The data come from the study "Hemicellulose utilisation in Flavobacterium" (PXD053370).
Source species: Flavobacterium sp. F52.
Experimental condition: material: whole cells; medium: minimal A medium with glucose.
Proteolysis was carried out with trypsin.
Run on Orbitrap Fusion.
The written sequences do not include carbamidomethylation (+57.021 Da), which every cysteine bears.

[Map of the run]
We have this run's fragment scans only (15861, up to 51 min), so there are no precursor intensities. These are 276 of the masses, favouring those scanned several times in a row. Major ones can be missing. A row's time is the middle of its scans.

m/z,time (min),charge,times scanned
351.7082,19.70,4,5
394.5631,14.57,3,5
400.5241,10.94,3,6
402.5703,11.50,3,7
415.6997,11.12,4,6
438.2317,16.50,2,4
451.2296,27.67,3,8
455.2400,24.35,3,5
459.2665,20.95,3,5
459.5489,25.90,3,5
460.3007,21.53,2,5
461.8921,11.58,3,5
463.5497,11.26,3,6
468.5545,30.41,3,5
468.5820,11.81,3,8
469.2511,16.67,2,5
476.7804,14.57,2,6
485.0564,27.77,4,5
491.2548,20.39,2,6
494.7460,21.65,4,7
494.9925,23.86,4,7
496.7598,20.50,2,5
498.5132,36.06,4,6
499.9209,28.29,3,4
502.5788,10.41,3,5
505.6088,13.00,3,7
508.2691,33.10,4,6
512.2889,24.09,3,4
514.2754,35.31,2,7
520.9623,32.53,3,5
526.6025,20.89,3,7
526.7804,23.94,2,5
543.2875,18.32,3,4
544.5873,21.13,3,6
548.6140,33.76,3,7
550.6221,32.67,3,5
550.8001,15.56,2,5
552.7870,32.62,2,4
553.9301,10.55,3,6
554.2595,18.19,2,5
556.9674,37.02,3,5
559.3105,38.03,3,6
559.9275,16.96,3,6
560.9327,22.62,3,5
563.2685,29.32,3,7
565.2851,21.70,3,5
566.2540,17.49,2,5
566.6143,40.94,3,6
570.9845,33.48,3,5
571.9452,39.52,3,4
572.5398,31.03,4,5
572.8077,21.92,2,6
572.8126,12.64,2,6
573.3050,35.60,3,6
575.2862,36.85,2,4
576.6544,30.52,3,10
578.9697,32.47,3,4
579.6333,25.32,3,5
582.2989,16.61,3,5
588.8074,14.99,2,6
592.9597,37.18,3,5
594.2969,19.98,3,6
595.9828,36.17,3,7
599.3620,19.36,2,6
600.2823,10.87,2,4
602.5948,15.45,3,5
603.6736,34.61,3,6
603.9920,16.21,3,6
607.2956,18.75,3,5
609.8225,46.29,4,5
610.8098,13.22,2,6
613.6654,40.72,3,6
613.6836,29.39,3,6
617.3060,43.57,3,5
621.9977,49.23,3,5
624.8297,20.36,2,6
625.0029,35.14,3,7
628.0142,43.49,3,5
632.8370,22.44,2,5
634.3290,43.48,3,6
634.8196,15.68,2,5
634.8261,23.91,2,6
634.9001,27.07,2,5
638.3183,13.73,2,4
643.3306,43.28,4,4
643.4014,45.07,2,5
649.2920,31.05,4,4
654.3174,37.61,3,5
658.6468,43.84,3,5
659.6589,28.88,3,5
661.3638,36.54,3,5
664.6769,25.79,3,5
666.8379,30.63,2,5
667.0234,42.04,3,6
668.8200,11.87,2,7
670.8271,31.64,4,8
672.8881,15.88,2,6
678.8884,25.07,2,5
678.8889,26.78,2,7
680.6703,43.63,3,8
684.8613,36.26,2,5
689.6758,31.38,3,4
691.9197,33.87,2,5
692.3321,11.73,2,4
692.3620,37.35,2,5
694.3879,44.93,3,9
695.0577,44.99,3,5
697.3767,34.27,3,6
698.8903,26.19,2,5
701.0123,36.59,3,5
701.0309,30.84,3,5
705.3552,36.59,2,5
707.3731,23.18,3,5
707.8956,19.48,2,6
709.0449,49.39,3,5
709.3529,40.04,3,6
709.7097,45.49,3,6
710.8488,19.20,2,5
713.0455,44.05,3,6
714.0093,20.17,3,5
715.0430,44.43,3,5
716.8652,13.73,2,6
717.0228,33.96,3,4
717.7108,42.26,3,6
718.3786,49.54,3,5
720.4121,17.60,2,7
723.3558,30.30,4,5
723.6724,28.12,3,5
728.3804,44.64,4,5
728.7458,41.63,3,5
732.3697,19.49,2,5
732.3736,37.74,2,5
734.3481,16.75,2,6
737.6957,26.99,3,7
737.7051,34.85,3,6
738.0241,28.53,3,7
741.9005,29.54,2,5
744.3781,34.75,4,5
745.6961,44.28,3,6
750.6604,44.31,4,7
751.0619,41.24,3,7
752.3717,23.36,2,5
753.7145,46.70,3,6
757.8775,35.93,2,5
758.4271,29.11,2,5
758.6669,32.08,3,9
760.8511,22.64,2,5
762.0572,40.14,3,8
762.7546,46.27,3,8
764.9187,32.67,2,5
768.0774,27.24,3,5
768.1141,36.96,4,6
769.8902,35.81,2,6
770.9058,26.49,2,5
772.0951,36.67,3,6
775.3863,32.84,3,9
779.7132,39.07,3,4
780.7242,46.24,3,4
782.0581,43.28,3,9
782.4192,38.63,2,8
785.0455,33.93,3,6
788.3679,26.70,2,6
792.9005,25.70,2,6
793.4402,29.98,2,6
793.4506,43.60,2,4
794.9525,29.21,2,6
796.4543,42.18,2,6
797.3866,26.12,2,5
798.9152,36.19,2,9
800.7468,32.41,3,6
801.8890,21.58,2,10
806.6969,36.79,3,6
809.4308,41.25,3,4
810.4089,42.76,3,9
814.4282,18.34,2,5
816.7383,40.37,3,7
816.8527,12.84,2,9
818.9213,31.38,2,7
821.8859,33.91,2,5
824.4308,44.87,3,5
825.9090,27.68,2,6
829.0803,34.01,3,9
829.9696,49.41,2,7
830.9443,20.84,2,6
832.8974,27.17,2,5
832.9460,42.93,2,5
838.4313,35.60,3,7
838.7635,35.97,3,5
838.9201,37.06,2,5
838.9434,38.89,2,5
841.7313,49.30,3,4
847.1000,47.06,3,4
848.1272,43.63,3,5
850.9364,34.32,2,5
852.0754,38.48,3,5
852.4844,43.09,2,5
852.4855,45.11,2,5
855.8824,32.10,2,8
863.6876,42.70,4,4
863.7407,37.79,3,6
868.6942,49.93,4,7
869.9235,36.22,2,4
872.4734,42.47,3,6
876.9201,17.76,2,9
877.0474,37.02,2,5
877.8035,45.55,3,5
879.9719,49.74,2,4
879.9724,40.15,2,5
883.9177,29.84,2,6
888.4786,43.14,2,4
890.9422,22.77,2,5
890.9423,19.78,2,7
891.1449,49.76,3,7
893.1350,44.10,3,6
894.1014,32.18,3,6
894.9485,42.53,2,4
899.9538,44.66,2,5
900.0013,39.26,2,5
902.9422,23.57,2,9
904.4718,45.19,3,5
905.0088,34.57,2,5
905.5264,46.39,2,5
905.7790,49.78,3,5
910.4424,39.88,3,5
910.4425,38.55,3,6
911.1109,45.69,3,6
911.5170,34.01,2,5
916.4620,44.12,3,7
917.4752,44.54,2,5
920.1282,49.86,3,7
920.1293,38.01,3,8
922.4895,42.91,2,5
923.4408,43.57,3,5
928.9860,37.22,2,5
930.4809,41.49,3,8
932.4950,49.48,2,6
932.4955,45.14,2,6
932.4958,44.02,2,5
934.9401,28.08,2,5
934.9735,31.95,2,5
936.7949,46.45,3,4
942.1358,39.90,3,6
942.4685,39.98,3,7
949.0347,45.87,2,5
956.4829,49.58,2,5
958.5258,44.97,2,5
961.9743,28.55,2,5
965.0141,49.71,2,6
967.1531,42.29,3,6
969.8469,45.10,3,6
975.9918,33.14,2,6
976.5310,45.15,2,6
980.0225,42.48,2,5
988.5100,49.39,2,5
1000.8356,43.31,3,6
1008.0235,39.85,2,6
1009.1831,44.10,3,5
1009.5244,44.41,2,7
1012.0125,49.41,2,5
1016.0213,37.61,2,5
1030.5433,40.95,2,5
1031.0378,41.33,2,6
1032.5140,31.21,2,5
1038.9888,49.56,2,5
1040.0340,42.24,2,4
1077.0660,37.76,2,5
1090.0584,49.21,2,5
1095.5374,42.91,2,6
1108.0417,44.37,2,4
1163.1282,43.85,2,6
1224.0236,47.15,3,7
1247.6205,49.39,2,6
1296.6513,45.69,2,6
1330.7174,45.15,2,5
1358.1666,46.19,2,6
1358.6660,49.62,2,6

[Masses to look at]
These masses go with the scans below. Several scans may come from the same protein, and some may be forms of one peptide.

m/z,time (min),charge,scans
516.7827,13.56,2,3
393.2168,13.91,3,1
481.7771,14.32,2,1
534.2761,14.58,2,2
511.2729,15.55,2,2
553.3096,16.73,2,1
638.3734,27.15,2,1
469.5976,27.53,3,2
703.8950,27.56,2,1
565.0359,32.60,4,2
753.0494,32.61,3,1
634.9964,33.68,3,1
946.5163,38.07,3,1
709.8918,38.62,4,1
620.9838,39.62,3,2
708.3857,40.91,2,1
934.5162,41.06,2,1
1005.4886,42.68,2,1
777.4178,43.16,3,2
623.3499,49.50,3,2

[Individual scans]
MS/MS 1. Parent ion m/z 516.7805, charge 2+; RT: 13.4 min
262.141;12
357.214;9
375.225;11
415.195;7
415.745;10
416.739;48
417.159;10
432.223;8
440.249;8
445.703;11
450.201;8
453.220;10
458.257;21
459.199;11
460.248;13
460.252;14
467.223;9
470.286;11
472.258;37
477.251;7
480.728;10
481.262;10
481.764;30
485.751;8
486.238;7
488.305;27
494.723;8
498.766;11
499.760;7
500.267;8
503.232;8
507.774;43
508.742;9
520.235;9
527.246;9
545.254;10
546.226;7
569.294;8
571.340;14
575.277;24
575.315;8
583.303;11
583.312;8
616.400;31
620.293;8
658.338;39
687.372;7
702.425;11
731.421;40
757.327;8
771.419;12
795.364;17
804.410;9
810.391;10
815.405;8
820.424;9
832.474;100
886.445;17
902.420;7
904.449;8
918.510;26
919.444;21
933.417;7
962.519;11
Peak identities: 262.141 (y2 +DK), 375.225 (y3 +I), 488.305 (y4 +I), 616.400 (y5 +K), 731.421 (y6 +D), 832.474 (y7 +T), 416.739 (y7^2+), 481.262 (y8^2+ +E), 417.159 (b4), 545.254 (b5 +K), 658.338 (b6 +I), 771.419 (b7 +I), 886.445 (b8 +D), 357.214 (y3-H2O), 472.258 (y8-H2O^2+), 527.246 (b5-H2O), 507.774 (prec-H2O^2+), 458.257 (internal TDKI)
Ranked matches:
- AETDKIIDK | 0.99
Source protein: Uncharacterized protein (NU08_4356, A0A444VSJ0, Flavobacterium anhuiense)

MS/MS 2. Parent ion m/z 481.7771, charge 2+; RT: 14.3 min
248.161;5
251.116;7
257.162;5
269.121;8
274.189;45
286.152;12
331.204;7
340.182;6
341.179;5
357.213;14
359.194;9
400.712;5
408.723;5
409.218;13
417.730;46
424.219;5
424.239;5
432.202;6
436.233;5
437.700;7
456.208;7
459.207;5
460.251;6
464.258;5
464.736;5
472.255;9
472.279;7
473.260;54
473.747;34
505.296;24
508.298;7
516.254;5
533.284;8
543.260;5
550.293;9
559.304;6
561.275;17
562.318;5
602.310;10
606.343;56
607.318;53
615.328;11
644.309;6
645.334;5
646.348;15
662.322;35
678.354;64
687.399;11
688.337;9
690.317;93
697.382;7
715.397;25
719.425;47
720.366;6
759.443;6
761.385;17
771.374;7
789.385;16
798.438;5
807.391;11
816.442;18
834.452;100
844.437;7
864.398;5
Peak identities: 248.161 (y2 +TK), 505.296 (y5 +SGL), 606.343 (y6 +T), 719.425 (y7 +I), 834.452 (y8 +D), 417.730 (y8^2+), 357.213 (b3 +KDI), 602.310 (b6 +TSG), 715.397 (b7 +L), 816.442 (b8 +T), 408.723 (b8^2+), 409.218 (y8-NH3^2+), 340.182 (b3-NH3), 697.382 (b7-H2O), 798.438 (b8-H2O), 687.399 (a7), 473.260 (prec-NH3^2+), 359.194 (internal ITSG)
Ranked matches:
- KDITSGLTK | 0.99
Source protein: DNA helicase RecQ (NU08_3019, A0A444VVT6, Flavobacterium anhuiense)
Likely interfering peptide: ERAGFEVR [z=2] - 274.189 (y2), 286.152 (b2), 550.293 (y4), 561.275 (b5), 607.318 (y5), 678.354 (y6), 690.317 (b6), 789.385 (b7)

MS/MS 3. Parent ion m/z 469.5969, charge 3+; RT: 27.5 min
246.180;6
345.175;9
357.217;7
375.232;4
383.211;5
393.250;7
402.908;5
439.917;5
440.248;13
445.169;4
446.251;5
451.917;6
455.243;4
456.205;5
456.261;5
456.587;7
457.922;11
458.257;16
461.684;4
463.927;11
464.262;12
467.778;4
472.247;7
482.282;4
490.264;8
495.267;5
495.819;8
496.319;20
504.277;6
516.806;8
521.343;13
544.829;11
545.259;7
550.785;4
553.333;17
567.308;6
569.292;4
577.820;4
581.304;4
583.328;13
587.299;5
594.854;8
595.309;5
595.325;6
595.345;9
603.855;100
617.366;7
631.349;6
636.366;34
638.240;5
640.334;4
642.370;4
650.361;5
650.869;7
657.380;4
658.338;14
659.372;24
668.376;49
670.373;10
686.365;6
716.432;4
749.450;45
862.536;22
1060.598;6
Relative to scan 1, the neutral mass is about 374.22 Da heavier. Shared peaks include scan 1's b5 and b6. Shifted by that mass, divided by the ion's charge: that scan's y2 to 636.366 (y5 here), y3 to 749.450 (y6 here), y4 to 862.536 (y7 here), y7^2+ to 603.855 (y10^2+ here), y8^2+ to 668.376 (y11^2+ here).
Peak identities: 246.180 (y2 +VK), 393.250 (y3 +F), 521.343 (y4 +K), 636.366 (y5 +D), 749.450 (y6 +I), 375.232 (y6^2+), 862.536 (y7 +I), 495.819 (y8^2+ +K), 553.333 (y9^2+ +D), 603.855 (y10^2+ +T), 402.908 (y10^3+), 668.376 (y11^2+ +E), 545.259 (b5), 658.338 (b6 +I), 581.304 (b10^2+), 594.854 (y10-H2O^2+), 595.345 (y10-NH3^2+), 659.372 (y11-H2O^2+), 640.334 (b6-H2O), 463.927 (prec-NH3^3+), 345.175 (internal TDK), 458.257 (internal TDKI), 490.264 (internal DKFV), 504.277 (internal IDKF), 464.262 (prec-NH3^3+ isotope)
Ranked matches:
- AETDKIIDKFVK | 0.90
Source protein: Uncharacterized protein (NU08_4356, A0A444VSJ0, Flavobacterium anhuiense)

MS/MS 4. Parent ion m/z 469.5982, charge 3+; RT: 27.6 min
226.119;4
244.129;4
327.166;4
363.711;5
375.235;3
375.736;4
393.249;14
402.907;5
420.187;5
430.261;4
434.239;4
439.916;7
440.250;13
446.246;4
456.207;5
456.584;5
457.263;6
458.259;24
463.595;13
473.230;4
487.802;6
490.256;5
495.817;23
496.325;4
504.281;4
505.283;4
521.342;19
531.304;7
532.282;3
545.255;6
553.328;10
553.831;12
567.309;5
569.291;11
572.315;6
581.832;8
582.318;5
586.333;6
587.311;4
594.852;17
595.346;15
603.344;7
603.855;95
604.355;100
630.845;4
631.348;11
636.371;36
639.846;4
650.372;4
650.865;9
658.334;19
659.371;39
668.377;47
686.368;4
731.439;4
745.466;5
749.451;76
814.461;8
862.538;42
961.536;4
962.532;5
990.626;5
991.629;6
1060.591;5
Same precursor as scan 3 and at about the same time. The peaks in common include that scan's y6, y6^2+, y7, y8^2+, y9^2+, y10^2+, y10^3+ and y11^2+.
Peak identities: 393.249 (y3 +FVK), 521.342 (y4 +K), 636.371 (y5 +D), 749.451 (y6 +I), 375.235 (y6^2+), 862.538 (y7 +I), 990.626 (y8 +K), 495.817 (y8^2+), 553.328 (y9^2+ +D), 603.855 (y10^2+ +T), 402.907 (y10^3+), 668.377 (y11^2+ +E), 545.255 (b5), 658.334 (b6 +I), 630.845 (b11^2+), 731.439 (y6-H2O), 594.852 (y10-H2O^2+), 595.346 (y10-NH3^2+), 659.371 (y11-H2O^2+), 572.315 (b10-H2O^2+), 463.595 (prec-H2O^3+), 244.129 (internal DK), 458.259 (internal TDKI), 504.281 (internal IDKF), 553.831 (y9^2+ isotope), 604.355 (y10^2+ isotope), 991.629 (y8 isotope)
Ranked matches:
- AETDKIIDKFVK | 0.99
Source protein: Uncharacterized protein (NU08_4356, A0A444VSJ0, Flavobacterium anhuiense)

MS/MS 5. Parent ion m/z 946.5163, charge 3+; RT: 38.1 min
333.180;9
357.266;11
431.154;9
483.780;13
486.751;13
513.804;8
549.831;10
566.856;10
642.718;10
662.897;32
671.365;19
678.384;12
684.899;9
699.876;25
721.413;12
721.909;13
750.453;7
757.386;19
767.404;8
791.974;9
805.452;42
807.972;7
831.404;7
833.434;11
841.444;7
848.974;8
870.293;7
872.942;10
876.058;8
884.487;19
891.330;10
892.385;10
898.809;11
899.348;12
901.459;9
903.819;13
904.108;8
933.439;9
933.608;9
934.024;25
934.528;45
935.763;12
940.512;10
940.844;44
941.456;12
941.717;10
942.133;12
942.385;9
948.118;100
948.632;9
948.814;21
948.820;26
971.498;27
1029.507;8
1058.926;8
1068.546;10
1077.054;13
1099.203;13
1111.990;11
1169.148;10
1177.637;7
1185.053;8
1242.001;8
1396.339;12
Peak identities: 333.180 (y3 +DAK), 971.498 (y9), 671.365 (y13^2+), 699.876 (y14^2+ +G), 757.386 (y15^2+ +N(deam)), 1077.054 (y21^2+), 903.819 (y26^3+), 662.897 (b12^2+), 805.452 (b15^2+ +N(deam)GI), 848.974 (b16^2+ +S), 884.487 (b17^2+ +A), 934.024 (b18^2+ +V), 1068.546 (y21-NH3^2+), 483.780 (b9-H2O^2+), 940.512 (prec-H2O^3+), 940.844 (prec-NH3^3+), 934.528 (b18^2+ isotope)
Ranked matches:
- KKVESIAEVLQVN(deam)GISAVPYHAGLDAK | 0.80
Source protein: DNA helicase RecQ (NU08_3019, A0A444VVT6, Flavobacterium anhuiense), if the peptide is right

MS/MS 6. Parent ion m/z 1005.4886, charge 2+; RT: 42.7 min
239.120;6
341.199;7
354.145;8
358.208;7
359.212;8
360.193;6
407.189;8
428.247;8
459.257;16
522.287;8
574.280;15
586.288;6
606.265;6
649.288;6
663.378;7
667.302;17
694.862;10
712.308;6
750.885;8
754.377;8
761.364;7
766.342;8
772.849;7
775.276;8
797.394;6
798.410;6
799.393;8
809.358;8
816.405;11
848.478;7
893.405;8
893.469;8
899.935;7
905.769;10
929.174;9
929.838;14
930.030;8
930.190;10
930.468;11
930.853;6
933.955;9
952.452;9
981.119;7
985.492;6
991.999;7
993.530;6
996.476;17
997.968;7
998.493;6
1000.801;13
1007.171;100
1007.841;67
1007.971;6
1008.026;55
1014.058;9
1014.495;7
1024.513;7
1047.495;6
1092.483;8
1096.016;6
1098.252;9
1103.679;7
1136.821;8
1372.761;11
Peak identities: 358.208 (y3 +PNK), 459.257 (y4 +T), 574.280 (y5 +D), 816.405 (y7 +LE), 354.145 (b3 +HES), 667.302 (b6 +ALE), 952.452 (b8 +WV), 798.410 (y7-H2O), 799.393 (y7-NH3), 649.288 (b6-H2O), 996.476 (prec-H2O^2+)
Ranked matches:
- HESALEWVELLEDTPNK | 0.90
Source protein: Uncharacterized protein (NU08_4356, A0A444VSJ0, Flavobacterium anhuiense)

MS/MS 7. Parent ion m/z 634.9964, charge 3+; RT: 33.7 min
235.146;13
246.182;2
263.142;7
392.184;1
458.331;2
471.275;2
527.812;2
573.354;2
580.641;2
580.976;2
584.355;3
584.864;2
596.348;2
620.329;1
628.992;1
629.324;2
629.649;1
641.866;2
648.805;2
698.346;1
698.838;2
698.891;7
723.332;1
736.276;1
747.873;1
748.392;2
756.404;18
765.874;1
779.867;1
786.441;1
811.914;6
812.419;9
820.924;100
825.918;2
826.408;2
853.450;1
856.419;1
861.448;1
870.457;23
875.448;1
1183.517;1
Peak identities: 246.182 (y2 +VK), 458.331 (y4 +LV), 573.354 (y5 +D), 471.275 (y8^2+ +RPD), 527.812 (y9^2+ +I), 584.355 (y10^2+ +I), 641.866 (y11^2+ +D), 698.891 (y12^2+ +N), 756.404 (y13^2+ +D), 820.924 (y14^2+ +E), 870.457 (y15^2+ +V), 580.641 (y15^3+), 263.142 (b2 +YV), 392.184 (b3 +E), 736.276 (b6 +DND), 723.332 (b12^2+), 779.867 (b13^2+ +L), 811.914 (y14-H2O^2+), 812.419 (y14-NH3^2+), 861.448 (y15-H2O^2+), 235.146 (a2), 628.992 (prec-H2O^3+), 629.324 (prec-NH3^3+), 580.976 (y15^3+ isotope)
Ranked matches:
- YVEDNDIIRPDDLVVK | 0.98
Source protein: DNA helicase RecQ (NU08_3019, A0A444VVT6, Flavobacterium anhuiense)

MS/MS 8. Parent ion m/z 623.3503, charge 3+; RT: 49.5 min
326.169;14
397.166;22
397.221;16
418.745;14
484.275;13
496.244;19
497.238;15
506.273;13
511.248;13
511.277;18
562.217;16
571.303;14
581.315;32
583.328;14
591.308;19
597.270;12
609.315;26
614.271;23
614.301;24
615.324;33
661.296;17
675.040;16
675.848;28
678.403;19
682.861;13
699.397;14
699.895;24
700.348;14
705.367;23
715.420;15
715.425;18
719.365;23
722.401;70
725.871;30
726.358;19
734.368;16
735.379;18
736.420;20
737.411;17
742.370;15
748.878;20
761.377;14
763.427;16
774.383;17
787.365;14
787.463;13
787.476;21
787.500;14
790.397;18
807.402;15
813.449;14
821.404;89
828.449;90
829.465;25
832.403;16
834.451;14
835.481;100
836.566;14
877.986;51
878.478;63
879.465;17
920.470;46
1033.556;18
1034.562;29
Peak identities: 734.368 (y6), 821.404 (y7 +S), 920.470 (y8 +V), 1033.556 (y9 +I), 828.449 (y14^2+), 877.986 (y15^2+ +V), 609.315 (b5), 722.401 (b6 +L), 835.481 (b7 +L), 682.861 (b12^2+), 591.308 (b5-H2O), 705.367 (b6-NH3), 397.166 (internal MQH)
Ranked matches:
- IVMQHLLIVSDDMIIK | 0.99
Source protein: Uncharacterized protein (NU08_4356, A0A444VSJ0, Flavobacterium anhuiense)

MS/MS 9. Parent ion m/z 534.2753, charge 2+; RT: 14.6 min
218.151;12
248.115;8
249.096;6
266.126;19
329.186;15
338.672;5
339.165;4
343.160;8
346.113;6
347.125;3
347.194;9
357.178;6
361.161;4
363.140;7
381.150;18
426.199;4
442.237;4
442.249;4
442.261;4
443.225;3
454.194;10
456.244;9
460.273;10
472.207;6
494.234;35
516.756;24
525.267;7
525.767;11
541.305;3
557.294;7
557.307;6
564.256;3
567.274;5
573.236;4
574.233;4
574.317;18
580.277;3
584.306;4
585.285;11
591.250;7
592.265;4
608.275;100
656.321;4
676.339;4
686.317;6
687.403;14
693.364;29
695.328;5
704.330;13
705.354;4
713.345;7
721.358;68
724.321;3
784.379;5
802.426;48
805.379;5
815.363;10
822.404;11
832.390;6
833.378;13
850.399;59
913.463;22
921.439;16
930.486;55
Peak identities: 218.151 (y2 +AK), 347.194 (y3 +E), 460.273 (y4 +L), 574.317 (y5 +N), 687.403 (y6 +L), 802.426 (y7 +D), 930.486 (y8 +Q), 266.126 (b2 +HQ), 381.150 (b3 +D), 494.234 (b4 +L), 608.275 (b5 +N), 721.358 (b6 +L), 850.399 (b7 +E), 921.439 (b8 +A), 329.186 (y3-H2O), 442.261 (y4-H2O), 557.294 (y5-NH3), 913.463 (y8-NH3), 248.115 (b2-H2O), 249.096 (b2-NH3), 363.140 (b3-H2O), 591.250 (b5-NH3), 704.330 (b6-NH3), 832.390 (b7-H2O), 833.378 (b7-NH3), 580.277 (a5), 693.364 (a6), 822.404 (a7), 525.267 (prec-H2O^2+), 525.767 (prec-NH3^2+), 343.160 (internal DLN), 357.178 (internal QDL), 456.244 (internal DLNL)
Ranked matches:
- HQDLNLEAK | 0.99
Source protein: Uncharacterized protein (NU08_4356, A0A444VSJ0, Flavobacterium anhuiense)

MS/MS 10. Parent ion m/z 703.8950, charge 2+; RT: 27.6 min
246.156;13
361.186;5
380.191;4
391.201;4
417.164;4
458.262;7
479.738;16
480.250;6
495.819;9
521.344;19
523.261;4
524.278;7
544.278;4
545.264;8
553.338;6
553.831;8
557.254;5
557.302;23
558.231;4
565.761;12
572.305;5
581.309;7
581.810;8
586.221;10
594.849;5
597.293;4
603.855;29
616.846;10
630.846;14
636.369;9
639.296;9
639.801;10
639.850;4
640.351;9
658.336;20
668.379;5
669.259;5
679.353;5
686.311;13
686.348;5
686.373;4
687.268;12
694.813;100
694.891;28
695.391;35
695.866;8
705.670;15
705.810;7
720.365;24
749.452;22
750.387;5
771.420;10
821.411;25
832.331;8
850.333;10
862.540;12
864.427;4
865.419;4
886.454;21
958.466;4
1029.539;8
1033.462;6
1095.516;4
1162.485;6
The same neutral mass as scan 4, in a different charge state and at about the same time. Recurring here: that scan's y4, y5, y6, y7, y8^2+, y9^2+, y10^2+ and y11^2+.
Peak identities: 521.344 (y4), 636.369 (y5 +D), 749.452 (y6 +I), 862.540 (y7 +I), 495.819 (y8^2+ +K), 553.338 (y9^2+ +D), 603.855 (y10^2+ +T), 668.379 (y11^2+ +E), 417.164 (b4), 545.264 (b5 +K), 658.336 (b6 +I), 771.420 (b7 +I), 886.454 (b8 +D), 581.309 (b10^2+ +KF), 630.846 (b11^2+ +V), 594.849 (y10-H2O^2+), 572.305 (b10-H2O^2+), 694.891 (prec-H2O^2+), 695.391 (prec-NH3^2+), 458.262 (internal TDKI), 581.810 (b10^2+ isotope)
Ranked matches:
- AETDKIIDKFVK | 0.99
Source protein: Uncharacterized protein (NU08_4356, A0A444VSJ0, Flavobacterium anhuiense)

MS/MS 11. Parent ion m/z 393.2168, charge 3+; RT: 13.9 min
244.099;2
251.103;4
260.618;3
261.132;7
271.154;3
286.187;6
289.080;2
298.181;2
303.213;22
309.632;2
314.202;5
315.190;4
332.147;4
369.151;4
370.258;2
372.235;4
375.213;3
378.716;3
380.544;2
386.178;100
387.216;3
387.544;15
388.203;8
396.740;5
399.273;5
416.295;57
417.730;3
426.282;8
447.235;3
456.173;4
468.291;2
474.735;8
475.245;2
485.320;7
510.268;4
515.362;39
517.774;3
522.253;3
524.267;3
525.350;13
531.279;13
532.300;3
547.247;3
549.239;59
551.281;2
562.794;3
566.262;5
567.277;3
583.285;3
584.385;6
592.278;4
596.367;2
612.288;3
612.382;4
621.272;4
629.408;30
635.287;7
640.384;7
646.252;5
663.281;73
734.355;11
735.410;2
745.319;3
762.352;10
Peak identities: 303.213 (y2 +KR), 416.295 (y3 +L), 515.362 (y4 +V), 629.408 (y5 +N), 396.740 (y6^2+ +Y), 271.154 (b2 +RN), 386.178 (b3 +D), 549.239 (b4 +Y), 663.281 (b5 +N), 332.147 (b5^2+), 762.352 (b6 +V), 286.187 (y2-NH3), 399.273 (y3-NH3), 612.382 (y5-NH3), 369.151 (b3-NH3), 646.252 (b5-NH3), 745.319 (b6-NH3), 635.287 (a5), 734.355 (a6), 387.216 (prec-H2O^3+), 387.544 (prec-NH3^3+)
Ranked matches:
- RNDYNVLKR | 0.99
Source protein: Uncharacterized protein (NU08_4356, A0A444VSJ0, Flavobacterium anhuiense)

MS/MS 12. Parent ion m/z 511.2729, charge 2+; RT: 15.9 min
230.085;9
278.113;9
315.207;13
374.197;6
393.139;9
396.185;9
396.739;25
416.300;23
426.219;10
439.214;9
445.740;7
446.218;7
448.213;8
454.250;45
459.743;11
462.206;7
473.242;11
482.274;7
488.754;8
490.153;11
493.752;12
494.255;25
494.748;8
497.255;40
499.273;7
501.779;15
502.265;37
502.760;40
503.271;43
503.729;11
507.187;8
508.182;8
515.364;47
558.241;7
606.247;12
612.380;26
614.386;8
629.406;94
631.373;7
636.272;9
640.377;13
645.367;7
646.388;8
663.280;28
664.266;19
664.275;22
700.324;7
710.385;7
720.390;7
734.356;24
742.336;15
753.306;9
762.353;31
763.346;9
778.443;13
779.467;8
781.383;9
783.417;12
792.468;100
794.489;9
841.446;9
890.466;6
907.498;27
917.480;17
Compared with scan 11, this peptide measures about 156.10 Da lighter. Shared peaks include that scan's y3, y4, y5 and y6^2+. Moved by the same mass: scan 11's b4 to 393.139 (b3 here), b5 to 507.187 (b4 here), b6 to 606.247 (b5 here).
Peak identities: 416.300 (y3 +LKR), 515.364 (y4 +V), 629.406 (y5 +N), 315.207 (y5^2+), 792.468 (y6 +Y), 396.739 (y6^2+), 907.498 (y7 +D), 454.250 (y7^2+), 393.139 (b3 +NDY), 507.187 (b4 +N), 606.247 (b5 +V), 612.380 (y5-NH3), 890.466 (y7-NH3), 445.740 (y7-NH3^2+), 490.153 (b4-NH3), 502.265 (prec-H2O^2+), 502.760 (prec-NH3^2+), 278.113 (internal YN)
Ranked matches:
- NDYNVLKR | 0.99
Source protein: Uncharacterized protein (NU08_4356, A0A444VSJ0, Flavobacterium anhuiense)

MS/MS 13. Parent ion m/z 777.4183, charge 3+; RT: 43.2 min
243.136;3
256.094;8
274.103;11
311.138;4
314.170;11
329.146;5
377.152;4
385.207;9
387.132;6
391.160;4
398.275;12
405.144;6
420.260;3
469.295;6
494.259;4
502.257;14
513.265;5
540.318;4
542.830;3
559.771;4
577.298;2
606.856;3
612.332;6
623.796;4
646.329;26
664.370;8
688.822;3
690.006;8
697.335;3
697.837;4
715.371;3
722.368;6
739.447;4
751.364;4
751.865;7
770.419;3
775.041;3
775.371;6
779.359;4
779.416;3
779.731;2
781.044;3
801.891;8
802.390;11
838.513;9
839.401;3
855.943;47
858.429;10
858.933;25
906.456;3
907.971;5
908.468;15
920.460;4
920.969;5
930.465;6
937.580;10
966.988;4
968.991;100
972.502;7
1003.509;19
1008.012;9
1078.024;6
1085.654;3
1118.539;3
Peak identities: 577.298 (y5), 906.456 (y8 +SIE), 1003.509 (y9 +P), 502.257 (y9^2+), 1118.539 (y10 +D), 559.771 (y10^2+), 623.796 (y11^2+ +Q), 697.335 (y12^2+ +F), 966.988 (y17^2+), 398.275 (b4), 739.447 (b7 +PPF), 838.513 (b8 +V), 937.580 (b9 +V), 469.295 (b9^2+), 542.830 (b10^2+ +F), 606.856 (b11^2+ +Q), 664.370 (b12^2+ +D), 688.822 (y12-NH3^2+), 1008.012 (y18-NH3^2+), 391.160 (internal FQD), 540.318 (internal PPFVV), 697.837 (y12^2+ isotope)
Ranked matches:
- KLGVPPFVVFQDPSIEDMALK | 0.45
- KLGVPPFVVFQDPSLEDMALK | 0.45
Mass alone cannot separate the I and L versions.
Source protein: DNA helicase RecQ (NU08_3019, A0A444VVT6, Flavobacterium anhuiense)

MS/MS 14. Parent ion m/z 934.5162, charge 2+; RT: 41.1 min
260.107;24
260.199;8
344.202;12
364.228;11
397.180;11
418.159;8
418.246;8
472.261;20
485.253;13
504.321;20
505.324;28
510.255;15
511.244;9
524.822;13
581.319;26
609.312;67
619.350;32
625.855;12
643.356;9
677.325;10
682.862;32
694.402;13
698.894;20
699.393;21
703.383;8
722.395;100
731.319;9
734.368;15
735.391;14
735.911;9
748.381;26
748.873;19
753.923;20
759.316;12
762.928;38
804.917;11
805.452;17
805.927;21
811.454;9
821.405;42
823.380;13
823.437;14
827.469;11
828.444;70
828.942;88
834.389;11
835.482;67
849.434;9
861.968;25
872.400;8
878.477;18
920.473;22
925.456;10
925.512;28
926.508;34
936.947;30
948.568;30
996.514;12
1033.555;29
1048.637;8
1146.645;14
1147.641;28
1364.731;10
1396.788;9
Same neutral mass as scan 8, at another charge, but 8 min earlier. Shared peaks include scan 8's b6, b7, b12^2+, y6, y7, y8, y9 and y14^2+.
Peak identities: 260.199 (y2 +IK), 504.321 (y4 +MI), 619.350 (y5 +D), 734.368 (y6 +D), 821.405 (y7 +S), 920.473 (y8 +V), 1033.555 (y9 +I), 1146.645 (y10 +L), 1396.788 (y12 +HL), 698.894 (y12^2+), 762.928 (y13^2+ +Q), 828.444 (y14^2+ +M), 344.202 (b3 +IVM), 472.261 (b4 +Q), 609.312 (b5 +H), 722.395 (b6 +L), 835.482 (b7 +L), 948.568 (b8 +I), 1364.731 (b12), 682.862 (b12^2+), 748.381 (b13^2+ +M), 804.917 (b14^2+ +I), 753.923 (y13-H2O^2+), 581.319 (a5), 694.402 (a6), 925.512 (prec-H2O^2+), 260.107 (internal MQ), 699.393 (y12^2+ isotope), 828.942 (y14^2+ isotope)
Ranked matches:
- IVMQHLLIVSDDMIIK | 0.99
Source protein: Uncharacterized protein (NU08_4356, A0A444VSJ0, Flavobacterium anhuiense)

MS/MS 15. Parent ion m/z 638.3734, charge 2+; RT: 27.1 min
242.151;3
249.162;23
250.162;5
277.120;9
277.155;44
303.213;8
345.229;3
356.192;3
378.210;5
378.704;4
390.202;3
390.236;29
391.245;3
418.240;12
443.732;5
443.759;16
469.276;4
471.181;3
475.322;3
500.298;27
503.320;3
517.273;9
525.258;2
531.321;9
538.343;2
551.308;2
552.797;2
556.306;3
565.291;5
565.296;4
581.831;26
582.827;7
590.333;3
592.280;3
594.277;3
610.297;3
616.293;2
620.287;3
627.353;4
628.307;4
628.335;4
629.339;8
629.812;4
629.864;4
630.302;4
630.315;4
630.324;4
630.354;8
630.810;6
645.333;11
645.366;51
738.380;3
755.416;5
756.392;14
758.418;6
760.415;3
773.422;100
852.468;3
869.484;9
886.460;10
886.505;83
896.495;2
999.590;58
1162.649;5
Peak identities: 303.213 (y2 +RK), 418.240 (y3 +D), 531.321 (y4 +I), 645.366 (y5 +N), 773.422 (y6 +Q), 886.505 (y7 +I), 443.759 (y7^2+), 999.590 (y8 +I), 500.298 (y8^2+), 1162.649 (y9 +Y), 581.831 (y9^2+), 277.155 (b2 +LY), 390.236 (b3 +I), 503.320 (b4 +I), 627.353 (y5-H2O), 628.335 (y5-NH3), 755.416 (y6-H2O), 756.392 (y6-NH3), 378.210 (y6-H2O^2+), 378.704 (y6-NH3^2+), 869.484 (y7-NH3), 249.162 (a2), 475.322 (a4), 629.864 (prec-NH3^2+), 356.192 (internal IQN), 469.276 (internal IIQN)
Ranked matches:
- LYIIQNIDRK | 0.99
Source protein: DNA helicase RecQ (NU08_3019, A0A444VVT6, Flavobacterium anhuiense)

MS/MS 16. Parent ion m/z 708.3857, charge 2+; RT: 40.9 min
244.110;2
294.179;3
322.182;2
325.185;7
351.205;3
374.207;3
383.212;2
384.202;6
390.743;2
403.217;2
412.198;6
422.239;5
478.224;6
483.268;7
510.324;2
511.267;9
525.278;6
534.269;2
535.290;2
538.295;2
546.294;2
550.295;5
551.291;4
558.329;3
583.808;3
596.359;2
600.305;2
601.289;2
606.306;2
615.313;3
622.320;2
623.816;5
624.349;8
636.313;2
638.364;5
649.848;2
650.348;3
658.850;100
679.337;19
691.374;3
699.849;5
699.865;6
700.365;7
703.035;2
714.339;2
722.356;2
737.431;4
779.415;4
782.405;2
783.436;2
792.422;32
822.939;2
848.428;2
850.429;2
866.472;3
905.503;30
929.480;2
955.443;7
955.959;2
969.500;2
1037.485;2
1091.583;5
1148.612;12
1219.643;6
Peak identities: 294.179 (y2 +FK), 351.205 (y3 +G), 422.239 (y4 +A), 550.295 (y5 +Q), 679.337 (y6 +E), 792.422 (y7 +I), 905.503 (y8 +L), 1091.583 (y9 +W), 546.294 (y9^2+), 1148.612 (y10 +G), 1219.643 (y11 +A), 658.850 (y12^2+ +P), 325.185 (b4), 511.267 (b5 +W), 624.349 (b6 +L), 737.431 (b7 +I), 866.472 (b8 +E), 649.848 (y12-H2O^2+), 483.268 (a5), 699.865 (prec-NH3^2+), 412.198 (internal PAGW), 525.278 (internal PAGWL), 638.364 (internal PAGWLI), 700.365 (prec-NH3^2+ isotope)
Ranked matches:
- VPAGWLIEQAGFK | 0.99
Source protein: UDP-N-acetylenolpyruvoylglucosamine reductase (murB, A0ABY0M0E2, Flavobacterium anhuiense)

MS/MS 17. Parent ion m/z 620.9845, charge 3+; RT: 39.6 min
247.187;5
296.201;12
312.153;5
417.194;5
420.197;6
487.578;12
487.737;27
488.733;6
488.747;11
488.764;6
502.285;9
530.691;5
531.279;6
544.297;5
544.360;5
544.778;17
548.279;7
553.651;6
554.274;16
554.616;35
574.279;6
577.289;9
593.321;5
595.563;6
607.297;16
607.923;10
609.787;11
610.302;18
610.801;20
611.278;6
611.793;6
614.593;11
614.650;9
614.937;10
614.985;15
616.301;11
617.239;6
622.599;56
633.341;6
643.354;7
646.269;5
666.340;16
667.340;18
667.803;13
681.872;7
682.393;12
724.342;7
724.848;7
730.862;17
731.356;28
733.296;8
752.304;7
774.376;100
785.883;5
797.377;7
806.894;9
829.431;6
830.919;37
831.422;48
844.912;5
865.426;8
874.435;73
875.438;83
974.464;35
Peak identities: 974.464 (y9), 487.737 (y9^2+), 666.340 (y12^2+ +LML), 730.862 (y13^2+ +E), 774.376 (y14^2+ +S), 830.919 (y15^2+ +I), 874.435 (y16^2+ +S), 865.426 (y16-H2O^2+), 614.985 (prec-H2O^3+), 417.194 (internal SISE), 831.422 (y15^2+ isotope)
Ranked matches:
- ISISELMLPSHTNFSGK | 0.99

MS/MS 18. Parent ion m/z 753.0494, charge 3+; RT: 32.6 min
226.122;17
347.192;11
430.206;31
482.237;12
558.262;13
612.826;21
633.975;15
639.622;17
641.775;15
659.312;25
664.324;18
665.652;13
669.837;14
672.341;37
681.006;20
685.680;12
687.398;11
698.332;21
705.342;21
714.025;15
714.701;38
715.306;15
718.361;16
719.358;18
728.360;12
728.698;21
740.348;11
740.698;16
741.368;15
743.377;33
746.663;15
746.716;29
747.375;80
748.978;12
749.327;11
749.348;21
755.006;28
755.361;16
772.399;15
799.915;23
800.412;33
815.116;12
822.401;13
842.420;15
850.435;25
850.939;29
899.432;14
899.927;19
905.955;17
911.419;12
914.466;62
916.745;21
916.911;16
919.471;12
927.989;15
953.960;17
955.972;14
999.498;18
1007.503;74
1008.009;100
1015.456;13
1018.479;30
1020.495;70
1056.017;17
Peak identities: 347.192 (y3 +EAK), 687.398 (y6 +LNL), 669.837 (y11^2+), 743.377 (y12^2+ +F), 799.915 (y13^2+ +L), 850.435 (y14^2+ +T), 914.466 (y15^2+ +Q), 1007.503 (y16^2+ +W), 714.701 (y17^3+ +K), 430.206 (b3 +DKW), 558.262 (b4 +Q), 659.312 (b5 +T), 772.399 (b6 +L), 919.471 (b7 +F), 664.324 (b10^2+ +DRH), 728.360 (b11^2+ +Q), 842.420 (b13^2+ +DL), 899.432 (b14^2+ +N), 955.972 (b15^2+ +L), 1020.495 (b16^2+ +E), 1056.017 (b17^2+ +A), 905.955 (y15-NH3^2+), 226.122 (b2-H2O), 755.361 (b6-NH3), 719.358 (b11-H2O^2+), 747.375 (prec-NH3^3+), 800.412 (y13^2+ isotope), 850.939 (y14^2+ isotope), 899.927 (b14^2+ isotope), 1008.009 (y16^2+ isotope)
Ranked matches:
- DKWQTLFDRHQDLNLEAK | 0.99
Source protein: Uncharacterized protein (NU08_4356, A0A444VSJ0, Flavobacterium anhuiense)

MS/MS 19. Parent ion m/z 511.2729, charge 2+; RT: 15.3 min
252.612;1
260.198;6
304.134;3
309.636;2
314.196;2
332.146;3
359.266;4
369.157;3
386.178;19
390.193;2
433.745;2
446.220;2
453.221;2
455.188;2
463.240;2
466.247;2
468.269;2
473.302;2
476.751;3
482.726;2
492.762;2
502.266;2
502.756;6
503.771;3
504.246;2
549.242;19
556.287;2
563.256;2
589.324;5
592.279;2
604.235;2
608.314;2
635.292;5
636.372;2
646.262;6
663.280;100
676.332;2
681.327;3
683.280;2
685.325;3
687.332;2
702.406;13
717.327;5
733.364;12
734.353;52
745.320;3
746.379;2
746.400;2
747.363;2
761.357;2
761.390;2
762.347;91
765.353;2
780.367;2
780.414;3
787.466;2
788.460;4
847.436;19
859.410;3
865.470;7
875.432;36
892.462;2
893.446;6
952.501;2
Compared with scan 11, this peptide measures about 156.10 Da lighter. The peaks in common include that scan's b3, b4, b5, b5^2+ and b6. Moved by the same mass: scan 11's y3 to 260.198 (y2 here), y4 to 359.266 (y3 here), y5 to 473.302 (y4 here).
Peak identities: 260.198 (y2 +LK), 359.266 (y3 +V), 473.302 (y4 +N), 636.372 (y5 +Y), 386.178 (b3 +RND), 549.242 (b4 +Y), 663.280 (b5 +N), 332.146 (b5^2+), 762.347 (b6 +V), 875.432 (b7 +L), 847.436 (y7-H2O), 369.157 (b3-NH3), 646.262 (b5-NH3), 745.320 (b6-NH3), 635.292 (a5), 734.353 (a6), 502.266 (prec-H2O^2+), 502.756 (prec-NH3^2+)
Ranked matches:
- RNDYNVLK | 0.98
Source protein: Uncharacterized protein (NU08_4356, A0A444VSJ0, Flavobacterium anhuiense)

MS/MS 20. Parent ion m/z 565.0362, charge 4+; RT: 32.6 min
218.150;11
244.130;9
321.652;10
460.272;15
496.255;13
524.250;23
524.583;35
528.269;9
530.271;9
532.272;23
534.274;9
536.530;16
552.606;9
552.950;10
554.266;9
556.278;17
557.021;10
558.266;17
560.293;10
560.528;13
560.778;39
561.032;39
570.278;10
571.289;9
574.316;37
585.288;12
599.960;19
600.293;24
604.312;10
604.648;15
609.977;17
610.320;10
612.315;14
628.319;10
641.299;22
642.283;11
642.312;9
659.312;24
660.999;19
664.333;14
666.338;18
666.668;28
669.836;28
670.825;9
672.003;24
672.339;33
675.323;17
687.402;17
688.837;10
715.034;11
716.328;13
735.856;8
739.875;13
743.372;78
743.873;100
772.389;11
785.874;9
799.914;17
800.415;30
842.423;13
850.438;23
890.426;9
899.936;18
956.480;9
Same neutral mass as scan 18, at another charge and at about the same time. Shared peaks include scan 18's b6, b10^2+, b13^2+, y6, y11^2+, y12^2+, y13^2+ and y14^2+.
Peak identities: 218.150 (y2 +AK), 460.272 (y4 +LE), 574.316 (y5 +N), 687.402 (y6 +L), 534.274 (y9^2+ +HQD), 669.836 (y11^2+ +DR), 743.372 (y12^2+ +F), 799.914 (y13^2+ +L), 850.438 (y14^2+ +T), 609.977 (y15^3+ +Q), 672.003 (y16^3+ +W), 244.130 (b2 +DK), 558.266 (b4 +WQ), 659.312 (b5 +T), 772.389 (b6 +L), 664.333 (b10^2+), 785.874 (b12^2+ +QD), 524.250 (b12^3+), 842.423 (b13^2+ +L), 599.960 (b14^3+ +N), 641.299 (b5-H2O), 642.283 (b5-NH3), 321.652 (b5-NH3^2+), 890.426 (b14-H2O^2+), 530.271 (a4), 560.528 (prec-H2O^4+), 560.778 (prec-NH3^4+), 524.583 (b12^3+ isotope), 561.032 (prec-NH3^4+ isotope), 600.293 (b14^3+ isotope), 672.339 (y16^3+ isotope), 743.873 (y12^2+ isotope), 800.415 (y13^2+ isotope)
Ranked matches:
- DKWQTLFDRHQDLNLEAK | 0.99
Source protein: Uncharacterized protein (NU08_4356, A0A444VSJ0, Flavobacterium anhuiense)

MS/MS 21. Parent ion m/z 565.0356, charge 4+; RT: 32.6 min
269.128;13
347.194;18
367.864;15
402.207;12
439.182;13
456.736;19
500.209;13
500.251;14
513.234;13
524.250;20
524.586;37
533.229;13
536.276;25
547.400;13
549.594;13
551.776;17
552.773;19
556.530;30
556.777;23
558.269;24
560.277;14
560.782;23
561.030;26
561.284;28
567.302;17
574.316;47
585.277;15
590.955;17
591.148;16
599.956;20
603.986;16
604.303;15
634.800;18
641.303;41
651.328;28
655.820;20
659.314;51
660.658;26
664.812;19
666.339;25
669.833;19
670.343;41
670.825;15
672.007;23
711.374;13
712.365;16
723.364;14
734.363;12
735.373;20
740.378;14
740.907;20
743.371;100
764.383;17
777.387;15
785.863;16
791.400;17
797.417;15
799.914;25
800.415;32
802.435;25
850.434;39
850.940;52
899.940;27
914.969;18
The same precursor as scan 20 and at about the same time. The peaks in common include scan 20's b12^3+, b14^3+, y5, y11^2+, y12^2+, y13^2+, y14^2+ and y16^3+.
Peak identities: 347.194 (y3 +EAK), 574.316 (y5 +NL), 802.435 (y7 +DL), 669.833 (y11^2+), 743.371 (y12^2+ +F), 799.914 (y13^2+ +L), 850.434 (y14^2+ +T), 567.302 (y14^3+), 672.007 (y16^3+ +WQ), 558.269 (b4), 659.314 (b5 +T), 785.863 (b12^2+), 524.250 (b12^3+), 599.956 (b14^3+ +LN), 456.736 (y8-H2O^2+), 734.363 (y12-H2O^2+), 791.400 (y13-NH3^2+), 641.303 (b5-H2O), 655.820 (b10-NH3^2+), 402.207 (a3), 560.782 (prec-NH3^4+), 524.586 (b12^3+ isotope), 561.030 (prec-NH3^4+ isotope), 561.284 (prec-NH3^4+ 2nd isotope), 800.415 (y13^2+ isotope), 850.940 (y14^2+ isotope)
Ranked matches:
- DKWQTLFDRHQDLNLEAK | 0.99
Source protein: Uncharacterized protein (NU08_4356, A0A444VSJ0, Flavobacterium anhuiense)

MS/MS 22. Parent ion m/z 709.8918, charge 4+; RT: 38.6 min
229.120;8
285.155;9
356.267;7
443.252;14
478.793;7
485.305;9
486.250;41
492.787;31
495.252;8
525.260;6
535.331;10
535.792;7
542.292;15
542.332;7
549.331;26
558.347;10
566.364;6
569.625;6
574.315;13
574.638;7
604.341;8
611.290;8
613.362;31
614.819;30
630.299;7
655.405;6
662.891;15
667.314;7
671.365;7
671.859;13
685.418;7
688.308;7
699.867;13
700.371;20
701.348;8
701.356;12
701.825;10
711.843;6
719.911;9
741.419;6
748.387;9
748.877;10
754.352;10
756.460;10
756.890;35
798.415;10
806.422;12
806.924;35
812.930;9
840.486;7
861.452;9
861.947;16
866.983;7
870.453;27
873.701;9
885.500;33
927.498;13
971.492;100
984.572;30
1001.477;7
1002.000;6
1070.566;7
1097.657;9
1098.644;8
Peak identities: 574.315 (y6), 971.492 (y9 +PYH), 486.250 (y9^2+), 1070.566 (y10 +V), 535.792 (y10^2+), 614.819 (y12^2+ +SA), 671.365 (y13^2+ +I), 699.867 (y14^2+ +G), 756.890 (y15^2+ +N), 806.422 (y16^2+ +V), 870.453 (y17^2+ +Q), 356.267 (b3 +KKV), 485.305 (b4 +E), 685.418 (b6 +SI), 756.460 (b7 +A), 885.500 (b8 +E), 443.252 (b8^2+), 984.572 (b9 +V), 492.787 (b9^2+), 1097.657 (b10 +L), 549.331 (b10^2+), 613.362 (b11^2+ +Q), 662.891 (b12^2+ +V), 719.911 (b13^2+ +N), 748.387 (y15-NH3^2+), 861.452 (y17-H2O^2+), 861.947 (y17-NH3^2+), 229.120 (internal VE), 285.155 (internal NGI), 700.371 (y14^2+ isotope)
Ranked matches:
- KKVESIAEVLQVNGISAVPYHAGLDAK | 0.99
Source protein: DNA helicase RecQ (NU08_3019, A0A444VVT6, Flavobacterium anhuiense)

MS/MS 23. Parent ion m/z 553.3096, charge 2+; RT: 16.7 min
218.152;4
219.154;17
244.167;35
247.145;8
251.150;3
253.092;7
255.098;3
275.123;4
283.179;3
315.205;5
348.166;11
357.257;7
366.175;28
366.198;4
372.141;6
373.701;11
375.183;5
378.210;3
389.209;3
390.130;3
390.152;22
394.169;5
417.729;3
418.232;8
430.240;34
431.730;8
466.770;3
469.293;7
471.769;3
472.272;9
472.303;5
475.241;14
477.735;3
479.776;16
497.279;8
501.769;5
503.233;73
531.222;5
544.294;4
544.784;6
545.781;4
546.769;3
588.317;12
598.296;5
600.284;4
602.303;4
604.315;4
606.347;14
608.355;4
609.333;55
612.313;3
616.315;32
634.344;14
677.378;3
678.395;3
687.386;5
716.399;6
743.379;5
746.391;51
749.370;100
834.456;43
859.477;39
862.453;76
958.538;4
Peak identities: 244.167 (y2 +PK), 472.272 (y4 +DI), 609.333 (y5 +H), 746.391 (y6 +H), 373.701 (y6^2+), 859.477 (y7 +I), 430.240 (y7^2+), 958.538 (y8 +V), 479.776 (y8^2+), 247.145 (b2 +FV), 497.279 (b4 +IH), 634.344 (b5 +H), 749.370 (b6 +D), 375.183 (b6^2+), 862.453 (b7 +I), 431.730 (b7^2+), 469.293 (a4), 606.347 (a5), 834.456 (a7), 251.150 (internal IH), 253.092 (internal HD), 275.123 (internal HH), 366.175 (internal HDI), 390.152 (internal HHD), 503.233 (internal IHHD)
Ranked matches:
- FVIHHDIPK | 0.99
Source protein: DNA helicase RecQ (NU08_3019, A0A444VVT6, Flavobacterium anhuiense)

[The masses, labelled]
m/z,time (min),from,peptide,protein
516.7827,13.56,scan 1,AETDKIIDK,Uncharacterized protein (A0A444VSJ0)
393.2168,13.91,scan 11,RNDYNVLKR,Uncharacterized protein (A0A444VSJ0)
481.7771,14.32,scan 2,KDITSGLTK,DNA helicase RecQ (A0A444VVT6)
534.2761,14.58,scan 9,HQDLNLEAK,Uncharacterized protein (A0A444VSJ0)
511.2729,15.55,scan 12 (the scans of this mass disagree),NDYNVLKR,Uncharacterized protein (A0A444VSJ0)
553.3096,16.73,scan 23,FVIHHDIPK,DNA helicase RecQ (A0A444VVT6)
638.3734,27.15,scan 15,LYIIQNIDRK,DNA helicase RecQ (A0A444VVT6)
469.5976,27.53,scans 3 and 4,AETDKIIDKFVK,Uncharacterized protein (A0A444VSJ0)
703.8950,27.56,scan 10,AETDKIIDKFVK,Uncharacterized protein (A0A444VSJ0)
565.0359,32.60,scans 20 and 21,DKWQTLFDRHQDLNLEAK,Uncharacterized protein (A0A444VSJ0)
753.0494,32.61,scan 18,DKWQTLFDRHQDLNLEAK,Uncharacterized protein (A0A444VSJ0)
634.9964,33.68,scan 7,YVEDNDIIRPDDLVVK,DNA helicase RecQ (A0A444VVT6)
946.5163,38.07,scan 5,KKVESIAEVLQVN(deam)GISAVPYHAGLDAK (uncertain),"DNA helicase RecQ (A0A444VVT6), if the peptide is right"
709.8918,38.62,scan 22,KKVESIAEVLQVNGISAVPYHAGLDAK,DNA helicase RecQ (A0A444VVT6)
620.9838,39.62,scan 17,ISISELMLPSHTNFSGK,-
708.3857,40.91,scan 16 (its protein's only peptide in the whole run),VPAGWLIEQAGFK,murB (rests on one peptide)
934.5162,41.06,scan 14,IVMQHLLIVSDDMIIK,Uncharacterized protein (A0A444VSJ0)
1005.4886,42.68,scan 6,HESALEWVELLEDTPNK,Uncharacterized protein (A0A444VSJ0)
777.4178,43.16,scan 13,KLGVPPFVVFQDPSIEDMALK (I or L uncertain),DNA helicase RecQ (A0A444VVT6)
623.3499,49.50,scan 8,IVMQHLLIVSDDMIIK,Uncharacterized protein (A0A444VSJ0)

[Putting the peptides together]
- Scans 1, 3, 4, 6, 8, 9, 10, 11, 12, 14, 18, 19, 20 and 21: 9 peptides of Uncharacterized protein (NU08_4356, A0A444VSJ0, Flavobacterium anhuiense). These scans cover residues 65-97, 177-185, 252-269 and 289-300 of its 300 residues.
- Scans 2, 7, 13, 15, 22 and 23: 6 peptides of DNA helicase RecQ (NU08_3019, A0A444VVT6, Flavobacterium anhuiense). These scans cover residues 107-115, 246-272, 306-314, 554-574, 607-622 and 632-641 of its 731 residues. Scan 5 may belong here too.